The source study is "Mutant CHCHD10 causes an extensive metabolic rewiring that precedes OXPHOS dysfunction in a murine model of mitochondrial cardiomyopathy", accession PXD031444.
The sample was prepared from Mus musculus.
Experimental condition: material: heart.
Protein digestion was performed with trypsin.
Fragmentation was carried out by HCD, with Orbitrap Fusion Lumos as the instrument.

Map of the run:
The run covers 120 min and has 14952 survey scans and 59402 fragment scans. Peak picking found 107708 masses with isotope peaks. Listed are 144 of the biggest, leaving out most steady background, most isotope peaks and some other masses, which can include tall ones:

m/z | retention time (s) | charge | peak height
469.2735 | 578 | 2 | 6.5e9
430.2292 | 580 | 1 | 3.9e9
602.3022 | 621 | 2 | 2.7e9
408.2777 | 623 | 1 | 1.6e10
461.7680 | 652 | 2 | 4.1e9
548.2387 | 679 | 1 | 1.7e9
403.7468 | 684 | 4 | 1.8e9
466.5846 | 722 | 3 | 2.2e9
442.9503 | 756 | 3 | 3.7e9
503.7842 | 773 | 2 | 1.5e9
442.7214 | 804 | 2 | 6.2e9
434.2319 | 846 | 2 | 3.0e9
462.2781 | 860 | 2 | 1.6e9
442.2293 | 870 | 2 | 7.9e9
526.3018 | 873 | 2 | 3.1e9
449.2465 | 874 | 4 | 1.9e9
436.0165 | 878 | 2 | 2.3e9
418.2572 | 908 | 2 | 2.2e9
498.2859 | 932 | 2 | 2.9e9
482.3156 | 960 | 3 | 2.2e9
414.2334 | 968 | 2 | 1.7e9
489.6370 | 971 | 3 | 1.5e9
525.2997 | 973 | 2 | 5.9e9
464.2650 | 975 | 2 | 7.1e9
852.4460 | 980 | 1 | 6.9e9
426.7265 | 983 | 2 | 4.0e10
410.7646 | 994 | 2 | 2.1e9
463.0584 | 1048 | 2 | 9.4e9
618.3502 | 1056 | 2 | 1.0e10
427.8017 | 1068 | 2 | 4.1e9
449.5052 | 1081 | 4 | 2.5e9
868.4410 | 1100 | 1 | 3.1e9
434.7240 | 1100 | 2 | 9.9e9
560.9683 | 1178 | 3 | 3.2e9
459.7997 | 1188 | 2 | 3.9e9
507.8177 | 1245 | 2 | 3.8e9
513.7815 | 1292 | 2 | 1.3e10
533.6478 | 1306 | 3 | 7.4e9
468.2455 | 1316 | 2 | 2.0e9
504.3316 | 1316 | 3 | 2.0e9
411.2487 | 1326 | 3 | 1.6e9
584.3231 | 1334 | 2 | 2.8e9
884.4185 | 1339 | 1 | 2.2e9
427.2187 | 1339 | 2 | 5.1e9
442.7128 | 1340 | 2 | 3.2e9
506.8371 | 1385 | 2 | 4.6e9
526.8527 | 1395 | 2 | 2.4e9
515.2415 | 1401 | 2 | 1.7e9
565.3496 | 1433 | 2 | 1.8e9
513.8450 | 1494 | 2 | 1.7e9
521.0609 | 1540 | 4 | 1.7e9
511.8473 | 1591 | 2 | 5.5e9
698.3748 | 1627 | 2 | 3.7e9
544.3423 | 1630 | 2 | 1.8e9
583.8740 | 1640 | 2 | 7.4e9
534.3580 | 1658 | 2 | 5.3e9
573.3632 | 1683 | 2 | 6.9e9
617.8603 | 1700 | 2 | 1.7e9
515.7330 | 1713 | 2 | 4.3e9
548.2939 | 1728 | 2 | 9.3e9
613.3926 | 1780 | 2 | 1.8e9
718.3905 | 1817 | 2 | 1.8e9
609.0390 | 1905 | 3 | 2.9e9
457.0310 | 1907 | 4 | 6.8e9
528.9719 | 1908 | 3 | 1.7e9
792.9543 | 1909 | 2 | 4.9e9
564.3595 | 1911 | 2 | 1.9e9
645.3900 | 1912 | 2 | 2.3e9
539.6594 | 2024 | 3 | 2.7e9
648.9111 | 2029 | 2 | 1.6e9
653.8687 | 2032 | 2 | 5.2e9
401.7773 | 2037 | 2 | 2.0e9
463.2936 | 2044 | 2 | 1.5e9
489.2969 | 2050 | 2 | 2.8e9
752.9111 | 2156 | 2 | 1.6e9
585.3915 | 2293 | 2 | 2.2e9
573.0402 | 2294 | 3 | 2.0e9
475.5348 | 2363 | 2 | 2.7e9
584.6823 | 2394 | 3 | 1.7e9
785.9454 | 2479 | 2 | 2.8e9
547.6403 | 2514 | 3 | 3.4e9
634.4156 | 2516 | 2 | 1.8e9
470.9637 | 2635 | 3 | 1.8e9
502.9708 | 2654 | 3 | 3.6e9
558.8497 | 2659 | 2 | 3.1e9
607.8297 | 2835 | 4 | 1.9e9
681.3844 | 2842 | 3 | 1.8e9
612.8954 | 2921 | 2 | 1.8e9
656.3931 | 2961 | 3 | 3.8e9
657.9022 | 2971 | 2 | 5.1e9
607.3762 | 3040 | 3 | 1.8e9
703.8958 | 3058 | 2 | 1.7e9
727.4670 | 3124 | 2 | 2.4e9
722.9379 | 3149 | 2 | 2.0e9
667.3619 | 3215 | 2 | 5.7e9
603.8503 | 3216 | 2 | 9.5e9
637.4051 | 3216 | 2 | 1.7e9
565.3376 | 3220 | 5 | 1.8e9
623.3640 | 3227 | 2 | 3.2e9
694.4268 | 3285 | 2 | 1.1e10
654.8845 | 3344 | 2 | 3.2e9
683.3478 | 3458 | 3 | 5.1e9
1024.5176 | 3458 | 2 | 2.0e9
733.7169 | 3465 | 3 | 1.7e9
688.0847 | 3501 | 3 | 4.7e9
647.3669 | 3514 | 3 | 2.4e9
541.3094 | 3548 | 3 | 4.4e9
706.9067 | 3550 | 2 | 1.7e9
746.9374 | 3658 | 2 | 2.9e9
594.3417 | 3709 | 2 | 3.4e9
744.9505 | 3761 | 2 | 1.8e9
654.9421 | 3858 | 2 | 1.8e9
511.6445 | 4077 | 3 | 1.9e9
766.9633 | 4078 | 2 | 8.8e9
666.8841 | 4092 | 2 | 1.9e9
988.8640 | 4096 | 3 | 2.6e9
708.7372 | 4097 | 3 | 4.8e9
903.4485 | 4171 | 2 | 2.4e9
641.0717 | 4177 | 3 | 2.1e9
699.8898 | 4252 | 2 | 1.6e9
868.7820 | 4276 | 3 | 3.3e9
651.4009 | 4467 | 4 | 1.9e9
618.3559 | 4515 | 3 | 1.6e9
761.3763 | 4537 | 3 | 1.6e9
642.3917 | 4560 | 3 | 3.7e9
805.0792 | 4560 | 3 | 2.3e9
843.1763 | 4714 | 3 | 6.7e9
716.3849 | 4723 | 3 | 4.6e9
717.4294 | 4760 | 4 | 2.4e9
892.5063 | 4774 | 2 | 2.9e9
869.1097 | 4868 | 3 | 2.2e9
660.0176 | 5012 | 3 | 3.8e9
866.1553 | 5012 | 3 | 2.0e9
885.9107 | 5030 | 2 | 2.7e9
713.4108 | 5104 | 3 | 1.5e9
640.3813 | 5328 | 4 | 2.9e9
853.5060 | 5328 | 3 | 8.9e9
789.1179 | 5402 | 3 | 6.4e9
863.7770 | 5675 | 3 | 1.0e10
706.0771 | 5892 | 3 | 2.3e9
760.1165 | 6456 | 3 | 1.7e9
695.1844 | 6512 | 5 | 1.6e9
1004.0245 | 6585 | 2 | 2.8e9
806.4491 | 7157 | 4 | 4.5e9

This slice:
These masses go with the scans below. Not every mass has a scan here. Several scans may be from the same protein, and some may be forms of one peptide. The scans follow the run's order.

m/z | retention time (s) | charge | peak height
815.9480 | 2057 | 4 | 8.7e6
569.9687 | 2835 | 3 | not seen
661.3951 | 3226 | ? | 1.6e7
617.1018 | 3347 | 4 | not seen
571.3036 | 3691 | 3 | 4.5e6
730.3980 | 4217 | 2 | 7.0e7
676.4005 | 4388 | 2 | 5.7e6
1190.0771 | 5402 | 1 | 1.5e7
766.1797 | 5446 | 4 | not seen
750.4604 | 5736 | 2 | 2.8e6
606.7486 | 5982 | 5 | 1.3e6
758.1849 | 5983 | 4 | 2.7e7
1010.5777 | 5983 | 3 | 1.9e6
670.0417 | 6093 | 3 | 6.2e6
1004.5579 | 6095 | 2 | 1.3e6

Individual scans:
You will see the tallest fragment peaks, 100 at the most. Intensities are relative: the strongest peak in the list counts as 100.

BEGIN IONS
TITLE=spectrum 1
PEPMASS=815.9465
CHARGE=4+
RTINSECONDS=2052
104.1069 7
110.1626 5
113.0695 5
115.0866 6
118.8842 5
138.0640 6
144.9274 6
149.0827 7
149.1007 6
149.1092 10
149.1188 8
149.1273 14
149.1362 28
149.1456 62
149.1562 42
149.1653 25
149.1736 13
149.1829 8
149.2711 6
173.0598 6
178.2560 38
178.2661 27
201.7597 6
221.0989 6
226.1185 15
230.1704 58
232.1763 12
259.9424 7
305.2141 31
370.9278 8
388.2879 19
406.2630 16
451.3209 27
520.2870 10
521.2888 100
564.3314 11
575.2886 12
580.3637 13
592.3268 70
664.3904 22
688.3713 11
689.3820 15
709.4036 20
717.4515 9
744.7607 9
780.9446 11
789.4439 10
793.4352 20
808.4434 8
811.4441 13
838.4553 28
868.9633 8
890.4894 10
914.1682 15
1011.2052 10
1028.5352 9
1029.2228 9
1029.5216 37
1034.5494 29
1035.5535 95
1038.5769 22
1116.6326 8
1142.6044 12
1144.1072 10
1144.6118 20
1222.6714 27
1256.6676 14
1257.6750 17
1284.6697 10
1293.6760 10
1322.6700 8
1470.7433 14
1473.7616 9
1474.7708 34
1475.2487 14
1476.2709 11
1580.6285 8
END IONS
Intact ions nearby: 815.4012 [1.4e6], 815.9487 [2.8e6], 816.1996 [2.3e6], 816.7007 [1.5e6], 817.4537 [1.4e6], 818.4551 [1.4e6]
Best match: [+304.2071]-TDAPQPDVK[+304.2071]DEEGK[+304.2071]EEEK[+304.2071] - 0.99
From: Calnexin (Canx, P35564)
Assigned peaks:
cleaved tag	305.2141
b1	406.2630
y1	451.3209
b2	521.2888
a3	564.3314
y2	580.3637
b3	592.3268
y6++	664.3904
b4	689.3820
y3	709.4036
y11+++	744.7607
b9++	780.9446
y8++	793.4352
b14+++	808.4434
p-H2O++++	811.4441
y4	838.4553
y15+++	890.4894
y16+++	914.1682
b7	1029.5216
y11++	1116.6326
y13++	1222.6714

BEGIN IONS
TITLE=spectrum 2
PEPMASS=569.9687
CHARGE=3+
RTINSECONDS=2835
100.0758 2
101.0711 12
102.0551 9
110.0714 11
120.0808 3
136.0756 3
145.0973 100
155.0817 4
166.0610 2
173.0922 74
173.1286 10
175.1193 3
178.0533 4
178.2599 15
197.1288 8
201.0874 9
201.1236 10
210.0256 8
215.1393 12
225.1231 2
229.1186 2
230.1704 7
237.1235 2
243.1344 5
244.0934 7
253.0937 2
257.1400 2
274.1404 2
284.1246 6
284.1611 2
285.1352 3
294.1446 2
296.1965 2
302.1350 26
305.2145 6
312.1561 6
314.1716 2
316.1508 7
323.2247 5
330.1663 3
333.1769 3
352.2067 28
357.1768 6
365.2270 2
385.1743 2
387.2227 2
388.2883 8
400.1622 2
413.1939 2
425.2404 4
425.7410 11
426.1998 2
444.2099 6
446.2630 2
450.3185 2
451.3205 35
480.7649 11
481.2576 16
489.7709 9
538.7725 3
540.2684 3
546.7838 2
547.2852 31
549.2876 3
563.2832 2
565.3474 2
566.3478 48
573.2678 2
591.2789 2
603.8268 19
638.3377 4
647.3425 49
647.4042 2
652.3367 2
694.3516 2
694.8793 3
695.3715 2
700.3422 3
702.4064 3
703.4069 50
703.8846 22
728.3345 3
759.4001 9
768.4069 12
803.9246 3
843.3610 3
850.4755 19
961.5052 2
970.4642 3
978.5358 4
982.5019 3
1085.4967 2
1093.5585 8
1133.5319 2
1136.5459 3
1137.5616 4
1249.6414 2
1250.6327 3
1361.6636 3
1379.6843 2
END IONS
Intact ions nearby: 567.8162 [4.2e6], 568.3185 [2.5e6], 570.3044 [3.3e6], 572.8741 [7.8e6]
Best match: TAELSLDQFHDK[+304.2071] - 0.99
From: Calnexin (Canx, P35564)
Assigned peaks:
imm(Q)	101.0711
imm(E)	102.0551
imm(H)	110.0714
imm(F)	120.0808
a2	145.0973
b2-H2O	155.0817
b2	173.0922
int(LS-CO)	173.1286
int(AE)	201.0874
int(LS)	201.1236
int(EL-CO)	215.1393
int(EL-H2O)	225.1231
int(LD)	229.1186
int(EL)	243.1344
int(DQ)	244.0934
int(HD)	253.0937
int(FH-CO)	257.1400
a3	274.1404
b3-H2O	284.1246
int(FH)	285.1352
b3	302.1350
cleaved tag	305.2145
int(ELS-H2O)	312.1561
int(AEL)	314.1716
int(SLD)	316.1508
int(ELS)	330.1663
y3++	352.2067
int(LDQ)	357.1768
int(FHD)	400.1622
int(QFH)	413.1939
y4++	425.7410
int(SLDQ)	444.2099
y1	451.3205
y5-H2O++	480.7649
y5-NH3++	481.2576
y5++	489.7709
y6-NH3++	538.7725
y6++	547.2852
y2	566.3478
y7++	603.8268
y8-H2O++	638.3377
y8++	647.3425
y9-H2O++	694.8793
y9-NH3++	695.3715
y3	703.4069
y9++	703.8846
y10-H2O++	759.4001
y10++	768.4069
y11++	803.9246
y4	850.4755
y5-NH3	961.5052
y5	978.5358
y6	1093.5585

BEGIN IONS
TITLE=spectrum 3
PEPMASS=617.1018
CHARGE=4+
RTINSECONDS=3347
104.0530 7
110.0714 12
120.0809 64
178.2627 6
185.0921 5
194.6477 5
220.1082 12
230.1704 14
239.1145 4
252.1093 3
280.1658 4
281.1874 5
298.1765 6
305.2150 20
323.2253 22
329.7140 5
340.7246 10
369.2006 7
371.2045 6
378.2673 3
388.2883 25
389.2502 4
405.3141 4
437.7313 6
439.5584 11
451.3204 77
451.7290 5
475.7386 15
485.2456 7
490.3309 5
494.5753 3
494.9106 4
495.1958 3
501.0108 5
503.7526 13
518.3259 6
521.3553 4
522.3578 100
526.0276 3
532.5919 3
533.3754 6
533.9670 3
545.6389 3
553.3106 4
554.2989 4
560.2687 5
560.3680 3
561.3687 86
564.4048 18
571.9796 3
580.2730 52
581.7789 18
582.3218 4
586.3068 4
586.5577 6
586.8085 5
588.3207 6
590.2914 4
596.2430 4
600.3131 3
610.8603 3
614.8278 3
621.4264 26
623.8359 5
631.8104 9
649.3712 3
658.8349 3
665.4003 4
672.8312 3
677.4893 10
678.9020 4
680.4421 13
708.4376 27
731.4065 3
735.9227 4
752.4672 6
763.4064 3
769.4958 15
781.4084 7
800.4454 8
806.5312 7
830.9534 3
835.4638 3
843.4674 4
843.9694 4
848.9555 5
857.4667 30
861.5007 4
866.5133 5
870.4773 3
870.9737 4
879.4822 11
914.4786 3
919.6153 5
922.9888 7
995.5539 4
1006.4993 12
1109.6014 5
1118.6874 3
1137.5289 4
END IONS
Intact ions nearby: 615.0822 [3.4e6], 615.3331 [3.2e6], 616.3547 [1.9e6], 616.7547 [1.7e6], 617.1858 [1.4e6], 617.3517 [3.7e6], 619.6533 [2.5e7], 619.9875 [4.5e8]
Best match: AGK[+304.2071]FPSLLTHNENMVAK[+304.2071] - 0.99
From: Ribosomal protein (Rpl10a, Q5XJF6)
Assigned peaks:
imm(M)	104.0530
imm(H)	110.0714
imm(F)	120.0809
int(PS)	185.0921
int(TH)	239.1145
int(HN)	252.1093
int(PSL-H2O)	280.1658
b3++	281.1874
int(PSL)	298.1765
cleaved tag	305.2150
y1	451.3204
int(GK[+304.2071])	490.3309
int(HNEN)	495.1958
y2	522.3578
a3	533.3754
b12+++	533.9670
b3	561.3687
b13+++	571.9796
y8-H2O++	614.8278
y3	621.4264
y8++	623.8359
int(PSLLTH)	649.3712
b10++	678.9020
a4	680.4421
b4	708.4376
b11++	735.9227
y4	752.4672
b12++	800.4454
y12++	830.9534
b13-NH3++	848.9555
b13++	857.4667
y5	866.5133
y13-H2O++	870.4773
y13-NH3++	870.9737
y13++	879.4822
b14-NH3++	914.4786
b14++	922.9888
y6	995.5539
y7	1109.6014
b8	1118.6874

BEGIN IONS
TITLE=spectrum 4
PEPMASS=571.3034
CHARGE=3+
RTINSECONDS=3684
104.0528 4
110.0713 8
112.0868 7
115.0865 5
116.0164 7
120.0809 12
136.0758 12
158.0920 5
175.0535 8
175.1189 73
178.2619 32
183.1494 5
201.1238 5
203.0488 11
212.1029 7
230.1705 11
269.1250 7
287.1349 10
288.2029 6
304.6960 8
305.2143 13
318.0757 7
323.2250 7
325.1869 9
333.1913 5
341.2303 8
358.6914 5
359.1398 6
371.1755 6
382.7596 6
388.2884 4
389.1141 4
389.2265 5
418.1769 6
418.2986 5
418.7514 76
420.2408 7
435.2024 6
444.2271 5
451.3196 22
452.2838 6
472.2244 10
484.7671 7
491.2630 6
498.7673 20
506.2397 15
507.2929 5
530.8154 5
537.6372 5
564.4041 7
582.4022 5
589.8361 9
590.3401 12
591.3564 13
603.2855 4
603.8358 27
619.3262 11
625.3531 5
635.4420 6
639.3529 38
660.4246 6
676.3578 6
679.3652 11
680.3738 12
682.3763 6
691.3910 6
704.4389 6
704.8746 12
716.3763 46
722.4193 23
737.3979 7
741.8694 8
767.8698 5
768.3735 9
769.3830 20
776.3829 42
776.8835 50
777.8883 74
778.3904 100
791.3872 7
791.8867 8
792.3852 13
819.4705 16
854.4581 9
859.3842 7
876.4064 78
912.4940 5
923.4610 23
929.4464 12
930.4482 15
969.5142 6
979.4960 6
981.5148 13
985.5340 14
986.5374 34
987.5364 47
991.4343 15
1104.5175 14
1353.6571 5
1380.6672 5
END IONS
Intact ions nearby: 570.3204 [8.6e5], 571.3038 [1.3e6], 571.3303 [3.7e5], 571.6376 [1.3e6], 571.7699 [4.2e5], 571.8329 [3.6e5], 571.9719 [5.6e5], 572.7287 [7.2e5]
Best match: [+304.2071]-FRLDC[+57.0215]PLAMER - 0.99
From: Vacuolar protein sorting-associated protein 28 homolog (Vps28, Q9D1C8)
Assigned peaks:
imm(M)	104.0528
imm(R-NH3)	112.0868
imm(F)	120.0809
y1-NH3	158.0920
y1	175.1189
y2-NH3	287.1349
b2++	304.6960
cleaved tag	305.2143
y6++	358.6914
int(C[+57.0215]PL)	371.1755
y3-NH3	418.1769
b4++	418.7514
y3	435.2024
b1	452.2838
b5++	498.7673
y4	506.2397
b2-NH3	591.3564
b7++	603.8358
y5	619.3262
b8++	639.3529
b3-NH3	704.4389
b9++	704.8746
y6	716.3763
b4-NH3	819.4705
y7-NH3	859.3842
y7	876.4064
b5-NH3	979.4960
y8	991.4343
y9	1104.5175

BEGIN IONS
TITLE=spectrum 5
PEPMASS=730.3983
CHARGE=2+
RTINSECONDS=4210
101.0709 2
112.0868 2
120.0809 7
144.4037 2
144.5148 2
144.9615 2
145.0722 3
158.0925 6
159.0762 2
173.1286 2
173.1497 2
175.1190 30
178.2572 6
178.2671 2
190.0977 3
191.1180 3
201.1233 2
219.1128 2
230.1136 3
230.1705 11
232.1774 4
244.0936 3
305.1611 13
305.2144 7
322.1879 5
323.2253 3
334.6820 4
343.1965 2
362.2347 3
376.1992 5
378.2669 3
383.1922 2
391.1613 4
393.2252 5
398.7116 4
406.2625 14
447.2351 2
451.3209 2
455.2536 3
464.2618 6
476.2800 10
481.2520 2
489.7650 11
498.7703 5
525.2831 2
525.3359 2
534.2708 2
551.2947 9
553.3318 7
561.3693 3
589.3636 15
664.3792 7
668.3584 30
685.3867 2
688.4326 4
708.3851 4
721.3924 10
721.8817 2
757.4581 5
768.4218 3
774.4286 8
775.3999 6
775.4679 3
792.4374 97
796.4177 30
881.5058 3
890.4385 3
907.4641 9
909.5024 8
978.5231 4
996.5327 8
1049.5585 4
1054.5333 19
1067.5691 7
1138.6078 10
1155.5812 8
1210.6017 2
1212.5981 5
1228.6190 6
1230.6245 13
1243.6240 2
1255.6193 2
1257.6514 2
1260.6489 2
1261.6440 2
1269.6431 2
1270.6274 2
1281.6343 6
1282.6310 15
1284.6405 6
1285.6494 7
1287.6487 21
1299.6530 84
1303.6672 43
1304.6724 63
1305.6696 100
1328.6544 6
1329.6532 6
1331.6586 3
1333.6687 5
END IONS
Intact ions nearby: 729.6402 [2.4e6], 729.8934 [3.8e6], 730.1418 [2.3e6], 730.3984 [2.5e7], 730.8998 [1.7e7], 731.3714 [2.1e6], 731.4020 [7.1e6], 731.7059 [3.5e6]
Best match: [+304.2071]-TFDQISAAFR - 0.99
From: Solute carrier family 2, facilitated glucose transporter member 4 (Slc2a4, P14142)
Assigned peaks:
imm(Q)	101.0709
imm(R-NH3)	112.0868
imm(F)	120.0809
y1-NH3	158.0925
int(SA)	159.0762
int(IS-CO)	173.1286
y1	175.1190
int(AF-CO)	191.1180
int(IS)	201.1233
int(AF)	219.1128
int(SAA)	230.1136
int(DQ)	244.0936
y2-NH3	305.1611
cleaved tag	305.2144
y2	322.1879
int(ISAA)	343.1965
y3-NH3	376.1992
a1	378.2669
int(FDQ)	391.1613
y3	393.2252
b1	406.2625
y4-NH3	447.2351
y4	464.2618
a2	525.3359
y5-NH3	534.2708
y5	551.2947
b2	553.3318
y6	664.3792
b3	668.3584
p-H2O++	721.3924
p-NH3++	721.8817
a4	768.4218
y7-H2O	774.4286
y7	792.4374
b4	796.4177
a5	881.5058
y8-NH3	890.4385
y8	907.4641
b5	909.5024
b6-H2O	978.5231
b6	996.5327
b7-H2O	1049.5585
y9	1054.5333
b7	1067.5691
b8	1138.6078

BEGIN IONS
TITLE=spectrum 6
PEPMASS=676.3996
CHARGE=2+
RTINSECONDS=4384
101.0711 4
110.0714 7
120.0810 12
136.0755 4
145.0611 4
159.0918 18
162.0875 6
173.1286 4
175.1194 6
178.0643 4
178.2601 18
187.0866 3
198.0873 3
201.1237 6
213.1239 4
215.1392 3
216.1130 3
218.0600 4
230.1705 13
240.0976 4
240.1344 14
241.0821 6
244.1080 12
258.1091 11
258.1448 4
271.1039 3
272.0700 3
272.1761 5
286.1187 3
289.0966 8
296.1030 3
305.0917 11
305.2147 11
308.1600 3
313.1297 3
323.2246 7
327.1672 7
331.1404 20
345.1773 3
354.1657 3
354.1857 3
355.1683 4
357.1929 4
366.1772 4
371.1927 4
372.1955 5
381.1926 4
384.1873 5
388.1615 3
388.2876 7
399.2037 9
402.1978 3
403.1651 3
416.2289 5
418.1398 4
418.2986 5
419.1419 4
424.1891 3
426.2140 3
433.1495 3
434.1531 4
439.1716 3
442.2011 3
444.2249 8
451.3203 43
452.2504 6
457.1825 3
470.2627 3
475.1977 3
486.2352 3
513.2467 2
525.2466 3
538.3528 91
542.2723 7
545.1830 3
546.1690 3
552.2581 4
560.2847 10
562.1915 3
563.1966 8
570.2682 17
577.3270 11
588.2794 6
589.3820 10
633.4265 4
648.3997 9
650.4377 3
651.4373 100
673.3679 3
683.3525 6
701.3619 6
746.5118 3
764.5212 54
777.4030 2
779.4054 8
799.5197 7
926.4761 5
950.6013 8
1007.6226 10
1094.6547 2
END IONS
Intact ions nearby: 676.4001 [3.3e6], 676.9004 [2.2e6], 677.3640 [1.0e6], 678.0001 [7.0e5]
Best match: GSLSGWILSK[+304.2071] - 0.99
From: Calnexin (Canx, P35564)
Assigned peaks:
b2	145.0611
imm(W)	159.0918
int(SL-CO)	173.1286
int(SL)	201.1237
int(GW-CO)	216.1130
b3-H2O	240.1344
int(GW)	244.1080
b3	258.1448
cleaved tag	305.2147
int(SGW-H2O)	313.1297
b4-H2O	327.1672
int(SGW)	331.1404
b4	345.1773
int(GWI)	357.1929
b5-H2O	384.1873
b5	402.1978
int(LSGW)	444.2249
y1	451.3203
y2	538.3528
a6	560.2847
b6-H2O	570.2682
b6	588.2794
y3-H2O	633.4265
y3	651.4373
a7	673.3679
b7-H2O	683.3525
b7	701.3619
y4-H2O	746.5118
y4	764.5212
y5	950.6013
y6	1007.6226
y7	1094.6547

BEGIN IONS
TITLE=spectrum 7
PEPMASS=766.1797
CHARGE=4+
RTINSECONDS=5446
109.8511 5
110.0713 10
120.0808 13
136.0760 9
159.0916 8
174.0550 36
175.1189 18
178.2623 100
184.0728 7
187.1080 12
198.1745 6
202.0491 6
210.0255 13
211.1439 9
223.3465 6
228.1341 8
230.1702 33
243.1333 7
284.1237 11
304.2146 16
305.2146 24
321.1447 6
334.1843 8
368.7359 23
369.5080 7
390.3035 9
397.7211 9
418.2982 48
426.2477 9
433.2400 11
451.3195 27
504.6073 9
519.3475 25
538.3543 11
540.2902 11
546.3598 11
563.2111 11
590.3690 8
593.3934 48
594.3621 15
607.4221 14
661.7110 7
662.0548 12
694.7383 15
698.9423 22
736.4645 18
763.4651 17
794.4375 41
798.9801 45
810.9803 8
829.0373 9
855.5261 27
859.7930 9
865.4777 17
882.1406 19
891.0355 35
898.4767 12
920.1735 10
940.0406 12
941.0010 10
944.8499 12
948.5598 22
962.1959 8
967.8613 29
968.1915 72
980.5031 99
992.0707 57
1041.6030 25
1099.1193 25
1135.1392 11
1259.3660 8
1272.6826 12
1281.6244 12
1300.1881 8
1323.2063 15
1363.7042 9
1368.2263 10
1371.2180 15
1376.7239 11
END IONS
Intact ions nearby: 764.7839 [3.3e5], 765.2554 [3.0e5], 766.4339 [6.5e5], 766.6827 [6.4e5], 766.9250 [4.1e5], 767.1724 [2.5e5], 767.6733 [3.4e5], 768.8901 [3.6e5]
Best match: [+304.2071]-LTGW[+31.9898]ADVSDALAELK[+304.2071]DEK[+304.2071]R - 0.90
From: Solute carrier family 2, facilitated glucose transporter member 4 (Slc2a4, P14142)
Assigned peaks:
imm(W)	159.0916
y1	175.1189
int(VS)	187.1080
int(EL)	243.1333
y2++	304.2146
cleaved tag	305.2146
y3++	368.7359
a1	390.3035
b1	418.2982
y4++	426.2477
b2	519.3475
y10+++	594.3621
y2	607.4221
y12+++	661.7110
y13+++	694.7383
y6++	698.9423
y3	736.4645
y7++	763.4651
b4	794.4375
y8++	798.9801
y9++	855.5261
b5	865.4777
y18+++	882.1406
y10++	891.0355
y11-NH3++	940.0406
y11++	948.5598
b6	980.5031
y12++	992.0707
y13++	1041.6030
y14++	1099.1193
b9	1281.6244

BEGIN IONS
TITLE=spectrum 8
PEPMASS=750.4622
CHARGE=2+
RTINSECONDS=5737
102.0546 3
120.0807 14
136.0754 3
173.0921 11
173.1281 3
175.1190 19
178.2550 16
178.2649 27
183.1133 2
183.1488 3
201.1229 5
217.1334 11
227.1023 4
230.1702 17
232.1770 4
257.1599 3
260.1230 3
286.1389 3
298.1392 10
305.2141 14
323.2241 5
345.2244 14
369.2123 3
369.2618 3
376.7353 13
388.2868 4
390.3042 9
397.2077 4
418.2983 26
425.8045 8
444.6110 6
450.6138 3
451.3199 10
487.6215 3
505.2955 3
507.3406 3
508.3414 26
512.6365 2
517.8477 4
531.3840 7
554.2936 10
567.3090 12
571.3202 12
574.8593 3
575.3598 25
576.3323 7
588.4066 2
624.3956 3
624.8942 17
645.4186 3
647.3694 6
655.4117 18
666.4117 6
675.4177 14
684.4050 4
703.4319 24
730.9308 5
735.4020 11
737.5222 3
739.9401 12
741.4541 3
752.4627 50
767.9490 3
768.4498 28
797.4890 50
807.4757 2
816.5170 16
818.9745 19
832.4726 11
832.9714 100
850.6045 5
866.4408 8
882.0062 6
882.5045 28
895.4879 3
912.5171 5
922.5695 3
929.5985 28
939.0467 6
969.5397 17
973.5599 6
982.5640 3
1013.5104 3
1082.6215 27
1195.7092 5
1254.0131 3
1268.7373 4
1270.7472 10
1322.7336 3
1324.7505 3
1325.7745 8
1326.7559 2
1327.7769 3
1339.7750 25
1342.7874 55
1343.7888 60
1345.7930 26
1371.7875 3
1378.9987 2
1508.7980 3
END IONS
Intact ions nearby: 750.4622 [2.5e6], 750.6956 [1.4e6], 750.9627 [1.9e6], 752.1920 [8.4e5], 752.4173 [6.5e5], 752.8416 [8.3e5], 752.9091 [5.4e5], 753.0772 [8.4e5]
Best match: [+304.2071]-LLGDLLPEAVR - 0.99
From: Probable E3 ubiquitin-protein ligase IRF2BPL (Irf2bpl, Q8K3X4)
Assigned peaks:
imm(E)	102.0546
y1	175.1190
y2-NH3	257.1599
int(LGD)	286.1389
int(PEA)	298.1392
cleaved tag	305.2141
y3	345.2244
a1	390.3042
int(PEAV)	397.2077
b1	418.2983
b2	531.3840
y5-NH3	554.2936
y5	571.3202
b3	588.4066
y6	684.4050
b4	703.4319
p-H2O++	741.4541
y7	797.4890
b5	816.5170
y8-NH3	895.4879
y8	912.5171
b6	929.5985
y9	969.5397
y10	1082.6215

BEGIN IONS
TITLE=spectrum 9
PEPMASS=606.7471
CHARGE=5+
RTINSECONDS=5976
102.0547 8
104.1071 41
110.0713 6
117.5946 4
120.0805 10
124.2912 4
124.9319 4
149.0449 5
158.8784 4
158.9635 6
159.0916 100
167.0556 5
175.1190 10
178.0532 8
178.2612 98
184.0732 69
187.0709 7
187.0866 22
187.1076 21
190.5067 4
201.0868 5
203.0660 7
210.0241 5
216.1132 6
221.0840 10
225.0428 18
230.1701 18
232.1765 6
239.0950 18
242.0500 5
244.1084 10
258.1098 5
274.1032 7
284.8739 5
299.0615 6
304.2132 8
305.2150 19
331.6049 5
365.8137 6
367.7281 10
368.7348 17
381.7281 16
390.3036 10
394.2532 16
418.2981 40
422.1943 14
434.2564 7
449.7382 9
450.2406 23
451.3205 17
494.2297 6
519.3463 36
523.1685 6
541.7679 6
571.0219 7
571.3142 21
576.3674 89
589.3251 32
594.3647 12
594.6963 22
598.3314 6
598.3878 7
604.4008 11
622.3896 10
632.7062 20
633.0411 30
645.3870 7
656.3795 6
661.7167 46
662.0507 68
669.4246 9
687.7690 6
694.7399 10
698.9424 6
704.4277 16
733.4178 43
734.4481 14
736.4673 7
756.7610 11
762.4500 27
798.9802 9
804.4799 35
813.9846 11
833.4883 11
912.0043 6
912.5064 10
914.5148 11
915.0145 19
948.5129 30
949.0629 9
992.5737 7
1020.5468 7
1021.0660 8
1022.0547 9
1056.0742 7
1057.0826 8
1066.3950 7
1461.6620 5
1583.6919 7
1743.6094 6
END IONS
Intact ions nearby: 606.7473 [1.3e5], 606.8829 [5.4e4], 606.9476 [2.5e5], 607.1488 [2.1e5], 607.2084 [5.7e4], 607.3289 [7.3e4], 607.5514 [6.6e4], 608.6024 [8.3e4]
Relative to scan 7, the neutral mass is about 31.99 Da lighter. Shared peaks include scan 7's y2++, y3, y3++, y6++, y8++, y10+++, y12+++ and y13+++. Shifted by that mass: that scan's b4 to 762.4500, b5 to 833.4883, b6 to 948.5129.
Best match: [+304.2071]-LTGWADVSDALAELK[+304.2071]DEK[+304.2071]R - 0.99
From: Solute carrier family 2, facilitated glucose transporter member 4 (Slc2a4, P14142)
Assigned peaks:
imm(E)	102.0547
imm(W)	159.0916
y1	175.1190
int(SDA)	274.1032
y2++	304.2132
cleaved tag	305.2150
y3++	368.7348
a1	390.3036
b1	418.2981
b2	519.3463
b3	576.3674
y10+++	594.3647
y10+++ isotope	594.6963
y11+++	632.7062
y11+++ isotope	633.0411
y12+++	661.7167
y12+++ isotope	662.0507
y13+++	694.7399
y6++	698.9424
a4	734.4481
y3	736.4673
y15+++	756.7610
b4	762.4500
y8++	798.9802
b5	833.4883
b6	948.5129

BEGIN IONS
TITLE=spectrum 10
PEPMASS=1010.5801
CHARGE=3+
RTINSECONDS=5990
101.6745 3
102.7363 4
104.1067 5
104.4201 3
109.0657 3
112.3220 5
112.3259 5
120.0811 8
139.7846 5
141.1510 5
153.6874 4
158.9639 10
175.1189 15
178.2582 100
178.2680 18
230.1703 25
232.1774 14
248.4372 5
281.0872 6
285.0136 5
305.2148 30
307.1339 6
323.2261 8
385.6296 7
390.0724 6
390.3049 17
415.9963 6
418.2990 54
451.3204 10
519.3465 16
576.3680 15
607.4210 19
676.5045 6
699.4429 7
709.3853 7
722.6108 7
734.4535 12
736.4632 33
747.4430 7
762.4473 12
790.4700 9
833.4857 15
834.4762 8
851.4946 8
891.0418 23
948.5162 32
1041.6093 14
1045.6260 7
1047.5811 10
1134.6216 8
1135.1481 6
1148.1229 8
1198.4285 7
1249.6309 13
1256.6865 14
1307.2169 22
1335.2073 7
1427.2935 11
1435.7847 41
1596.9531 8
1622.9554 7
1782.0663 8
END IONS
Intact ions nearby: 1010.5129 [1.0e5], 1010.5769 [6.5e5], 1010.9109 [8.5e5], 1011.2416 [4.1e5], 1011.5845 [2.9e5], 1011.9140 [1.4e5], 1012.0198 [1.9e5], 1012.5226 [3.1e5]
The same neutral mass as scan 9, in a different charge state and at about the same time. The peaks in common include that scan's b1, b2, b3, b4, b5, b6, y1 and y3.
Best match: [+304.2071]-LTGWADVSDALAELK[+304.2071]DEK[+304.2071]R - 0.99
From: Solute carrier family 2, facilitated glucose transporter member 4 (Slc2a4, P14142)
Assigned peaks:
y1	175.1189
cleaved tag	305.2148
a1	390.3049
b1	418.2990
b2	519.3465
b3	576.3680
y2	607.4210
a4	734.4535
y3	736.4632
b4	762.4473
y8-NH3++	790.4700
b5	833.4857
y4	851.4946
y10++	891.0418
b6	948.5162
y13++	1041.6093
b7	1047.5811
b8	1134.6216
b9	1249.6309
y8	1596.9531

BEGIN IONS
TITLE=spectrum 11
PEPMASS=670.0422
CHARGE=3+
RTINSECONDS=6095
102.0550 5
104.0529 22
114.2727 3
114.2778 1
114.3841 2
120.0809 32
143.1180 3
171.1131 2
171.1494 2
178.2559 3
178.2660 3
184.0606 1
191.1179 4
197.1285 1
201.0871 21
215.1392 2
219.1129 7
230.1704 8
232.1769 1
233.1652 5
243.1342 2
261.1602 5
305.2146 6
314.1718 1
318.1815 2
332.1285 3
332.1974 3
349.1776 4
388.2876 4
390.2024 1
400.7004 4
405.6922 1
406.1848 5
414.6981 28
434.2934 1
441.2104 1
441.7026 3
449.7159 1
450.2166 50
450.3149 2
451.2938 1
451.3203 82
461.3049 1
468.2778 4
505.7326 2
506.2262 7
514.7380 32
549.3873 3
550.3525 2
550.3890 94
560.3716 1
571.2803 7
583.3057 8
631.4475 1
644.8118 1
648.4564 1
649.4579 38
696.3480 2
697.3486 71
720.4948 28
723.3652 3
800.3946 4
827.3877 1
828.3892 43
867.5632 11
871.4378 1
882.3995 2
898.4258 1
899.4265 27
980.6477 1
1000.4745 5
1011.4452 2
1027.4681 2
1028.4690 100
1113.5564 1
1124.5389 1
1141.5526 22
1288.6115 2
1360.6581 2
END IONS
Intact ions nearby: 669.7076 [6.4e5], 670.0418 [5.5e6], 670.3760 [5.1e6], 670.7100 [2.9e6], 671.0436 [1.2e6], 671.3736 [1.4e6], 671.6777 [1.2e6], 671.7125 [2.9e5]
Best match: [+304.2071]-YDNMAELFAVVK[+304.2071] - 0.99
From: Vacuolar protein sorting-associated protein 28 homolog (Vps28, Q9D1C8)
Assigned peaks:
imm(E)	102.0550
imm(M)	104.0529
imm(F)	120.0809
int(AV-CO)	143.1180
int(AV)	171.1131
int(FA-CO)	191.1179
int(AE)	201.0871
int(EL-CO)	215.1392
int(FA)	219.1129
int(LF-CO)	233.1652
int(EL)	243.1342
int(LF)	261.1602
cleaved tag	305.2146
int(AEL)	314.1718
int(FAV)	318.1815
int(MAE)	332.1285
int(LFA)	332.1974
int(ELF)	390.2024
y1	451.3203
b1	468.2778
y2	550.3890
b2	583.3057
y3-H2O	631.4475
y3	649.4579
b3	697.3486
y4	720.4948
a4	800.3946
b4	828.3892
y5	867.5632
b5-NH3	882.3995
b5	899.4265
y6	980.6477
a6	1000.4745
b6-NH3	1011.4452
b6	1028.4690
a7	1113.5564
b7	1141.5526
b8	1288.6115

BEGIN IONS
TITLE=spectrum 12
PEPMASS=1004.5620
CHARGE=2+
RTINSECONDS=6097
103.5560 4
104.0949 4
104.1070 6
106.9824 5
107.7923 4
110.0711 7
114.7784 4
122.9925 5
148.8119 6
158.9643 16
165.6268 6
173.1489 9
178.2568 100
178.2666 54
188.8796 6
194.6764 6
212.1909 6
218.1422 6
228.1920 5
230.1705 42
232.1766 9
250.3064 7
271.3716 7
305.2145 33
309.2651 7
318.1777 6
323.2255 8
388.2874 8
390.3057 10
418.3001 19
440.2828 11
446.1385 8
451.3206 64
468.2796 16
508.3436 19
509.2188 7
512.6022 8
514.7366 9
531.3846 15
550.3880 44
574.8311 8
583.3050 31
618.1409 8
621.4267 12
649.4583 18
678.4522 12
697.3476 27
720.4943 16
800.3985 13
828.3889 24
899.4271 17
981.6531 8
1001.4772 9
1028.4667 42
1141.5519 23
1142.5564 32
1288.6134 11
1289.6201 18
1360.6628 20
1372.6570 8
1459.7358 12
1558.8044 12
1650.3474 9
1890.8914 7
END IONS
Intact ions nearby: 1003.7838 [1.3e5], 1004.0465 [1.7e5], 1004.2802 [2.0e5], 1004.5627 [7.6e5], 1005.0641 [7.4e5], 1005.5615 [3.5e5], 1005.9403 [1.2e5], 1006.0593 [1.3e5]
Same neutral mass as scan 11, in a different charge state and at about the same time. Recurring here: scan 11's b5, b6, b7, b8, y1, y2, y3 and y4.
Best match: [+304.2071]-YDNMAELFAVVK[+304.2071] - 0.99
From: Vacuolar protein sorting-associated protein 28 homolog (Vps28, Q9D1C8)
Assigned peaks:
cleaved tag	305.2145
a1	440.2828
y1	451.3206
b1	468.2796
y2	550.3880
b2	583.3050
y3	649.4583
b3	697.3476
y4	720.4943
a4	800.3985
b4	828.3889
b5	899.4271
b6	1028.4667
b7	1141.5519
b7 isotope	1142.5564
b8	1288.6134

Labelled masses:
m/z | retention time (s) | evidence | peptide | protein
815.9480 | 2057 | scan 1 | [+304.2071]-TDAPQPDVK[+304.2071]DEEGK[+304.2071]EEEK[+304.2071] | Canx
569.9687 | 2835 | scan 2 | TAELSLDQFHDK[+304.2071] | Canx
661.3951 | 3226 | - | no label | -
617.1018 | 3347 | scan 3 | AGK[+304.2071]FPSLLTHNENMVAK[+304.2071] | Rpl10a
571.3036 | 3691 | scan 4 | [+304.2071]-FRLDC[+57.0215]PLAMER | Vps28
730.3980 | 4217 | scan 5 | [+304.2071]-TFDQISAAFR | Slc2a4
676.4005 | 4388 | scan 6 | GSLSGWILSK[+304.2071] | Canx
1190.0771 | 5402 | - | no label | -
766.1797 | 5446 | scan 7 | [+304.2071]-LTGW[+31.9898]ADVSDALAELK[+304.2071]DEK[+304.2071]R | Slc2a4
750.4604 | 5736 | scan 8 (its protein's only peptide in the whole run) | [+304.2071]-LLGDLLPEAVR | Irf2bpl (rests on one peptide)
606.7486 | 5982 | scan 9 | [+304.2071]-LTGWADVSDALAELK[+304.2071]DEK[+304.2071]R | Slc2a4
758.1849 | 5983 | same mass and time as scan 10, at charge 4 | [+304.2071]-LTGWADVSDALAELK[+304.2071]DEK[+304.2071]R | Slc2a4
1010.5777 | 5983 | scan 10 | [+304.2071]-LTGWADVSDALAELK[+304.2071]DEK[+304.2071]R | Slc2a4
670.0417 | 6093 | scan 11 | [+304.2071]-YDNMAELFAVVK[+304.2071] | Vps28
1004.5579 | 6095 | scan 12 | [+304.2071]-YDNMAELFAVVK[+304.2071] | Vps28

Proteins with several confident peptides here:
- Scans 1, 2 and 6: 3 peptides of Calnexin (Canx, P35564). These scans cover residues 79-88, 172-183 and 518-535 of its 591 residues.
- Scans 4, 11 and 12: 2 peptides of Vacuolar protein sorting-associated protein 28 homolog (Vps28, Q9D1C8). These scans cover residues 36-47 and 99-109 of its 221 residues.
- Scans 5, 7, 9 and 10: 2 peptides of Solute carrier family 2, facilitated glucose transporter member 4 (Slc2a4, P14142). These scans cover residues 247-265 and 475-484 of its 509 residues.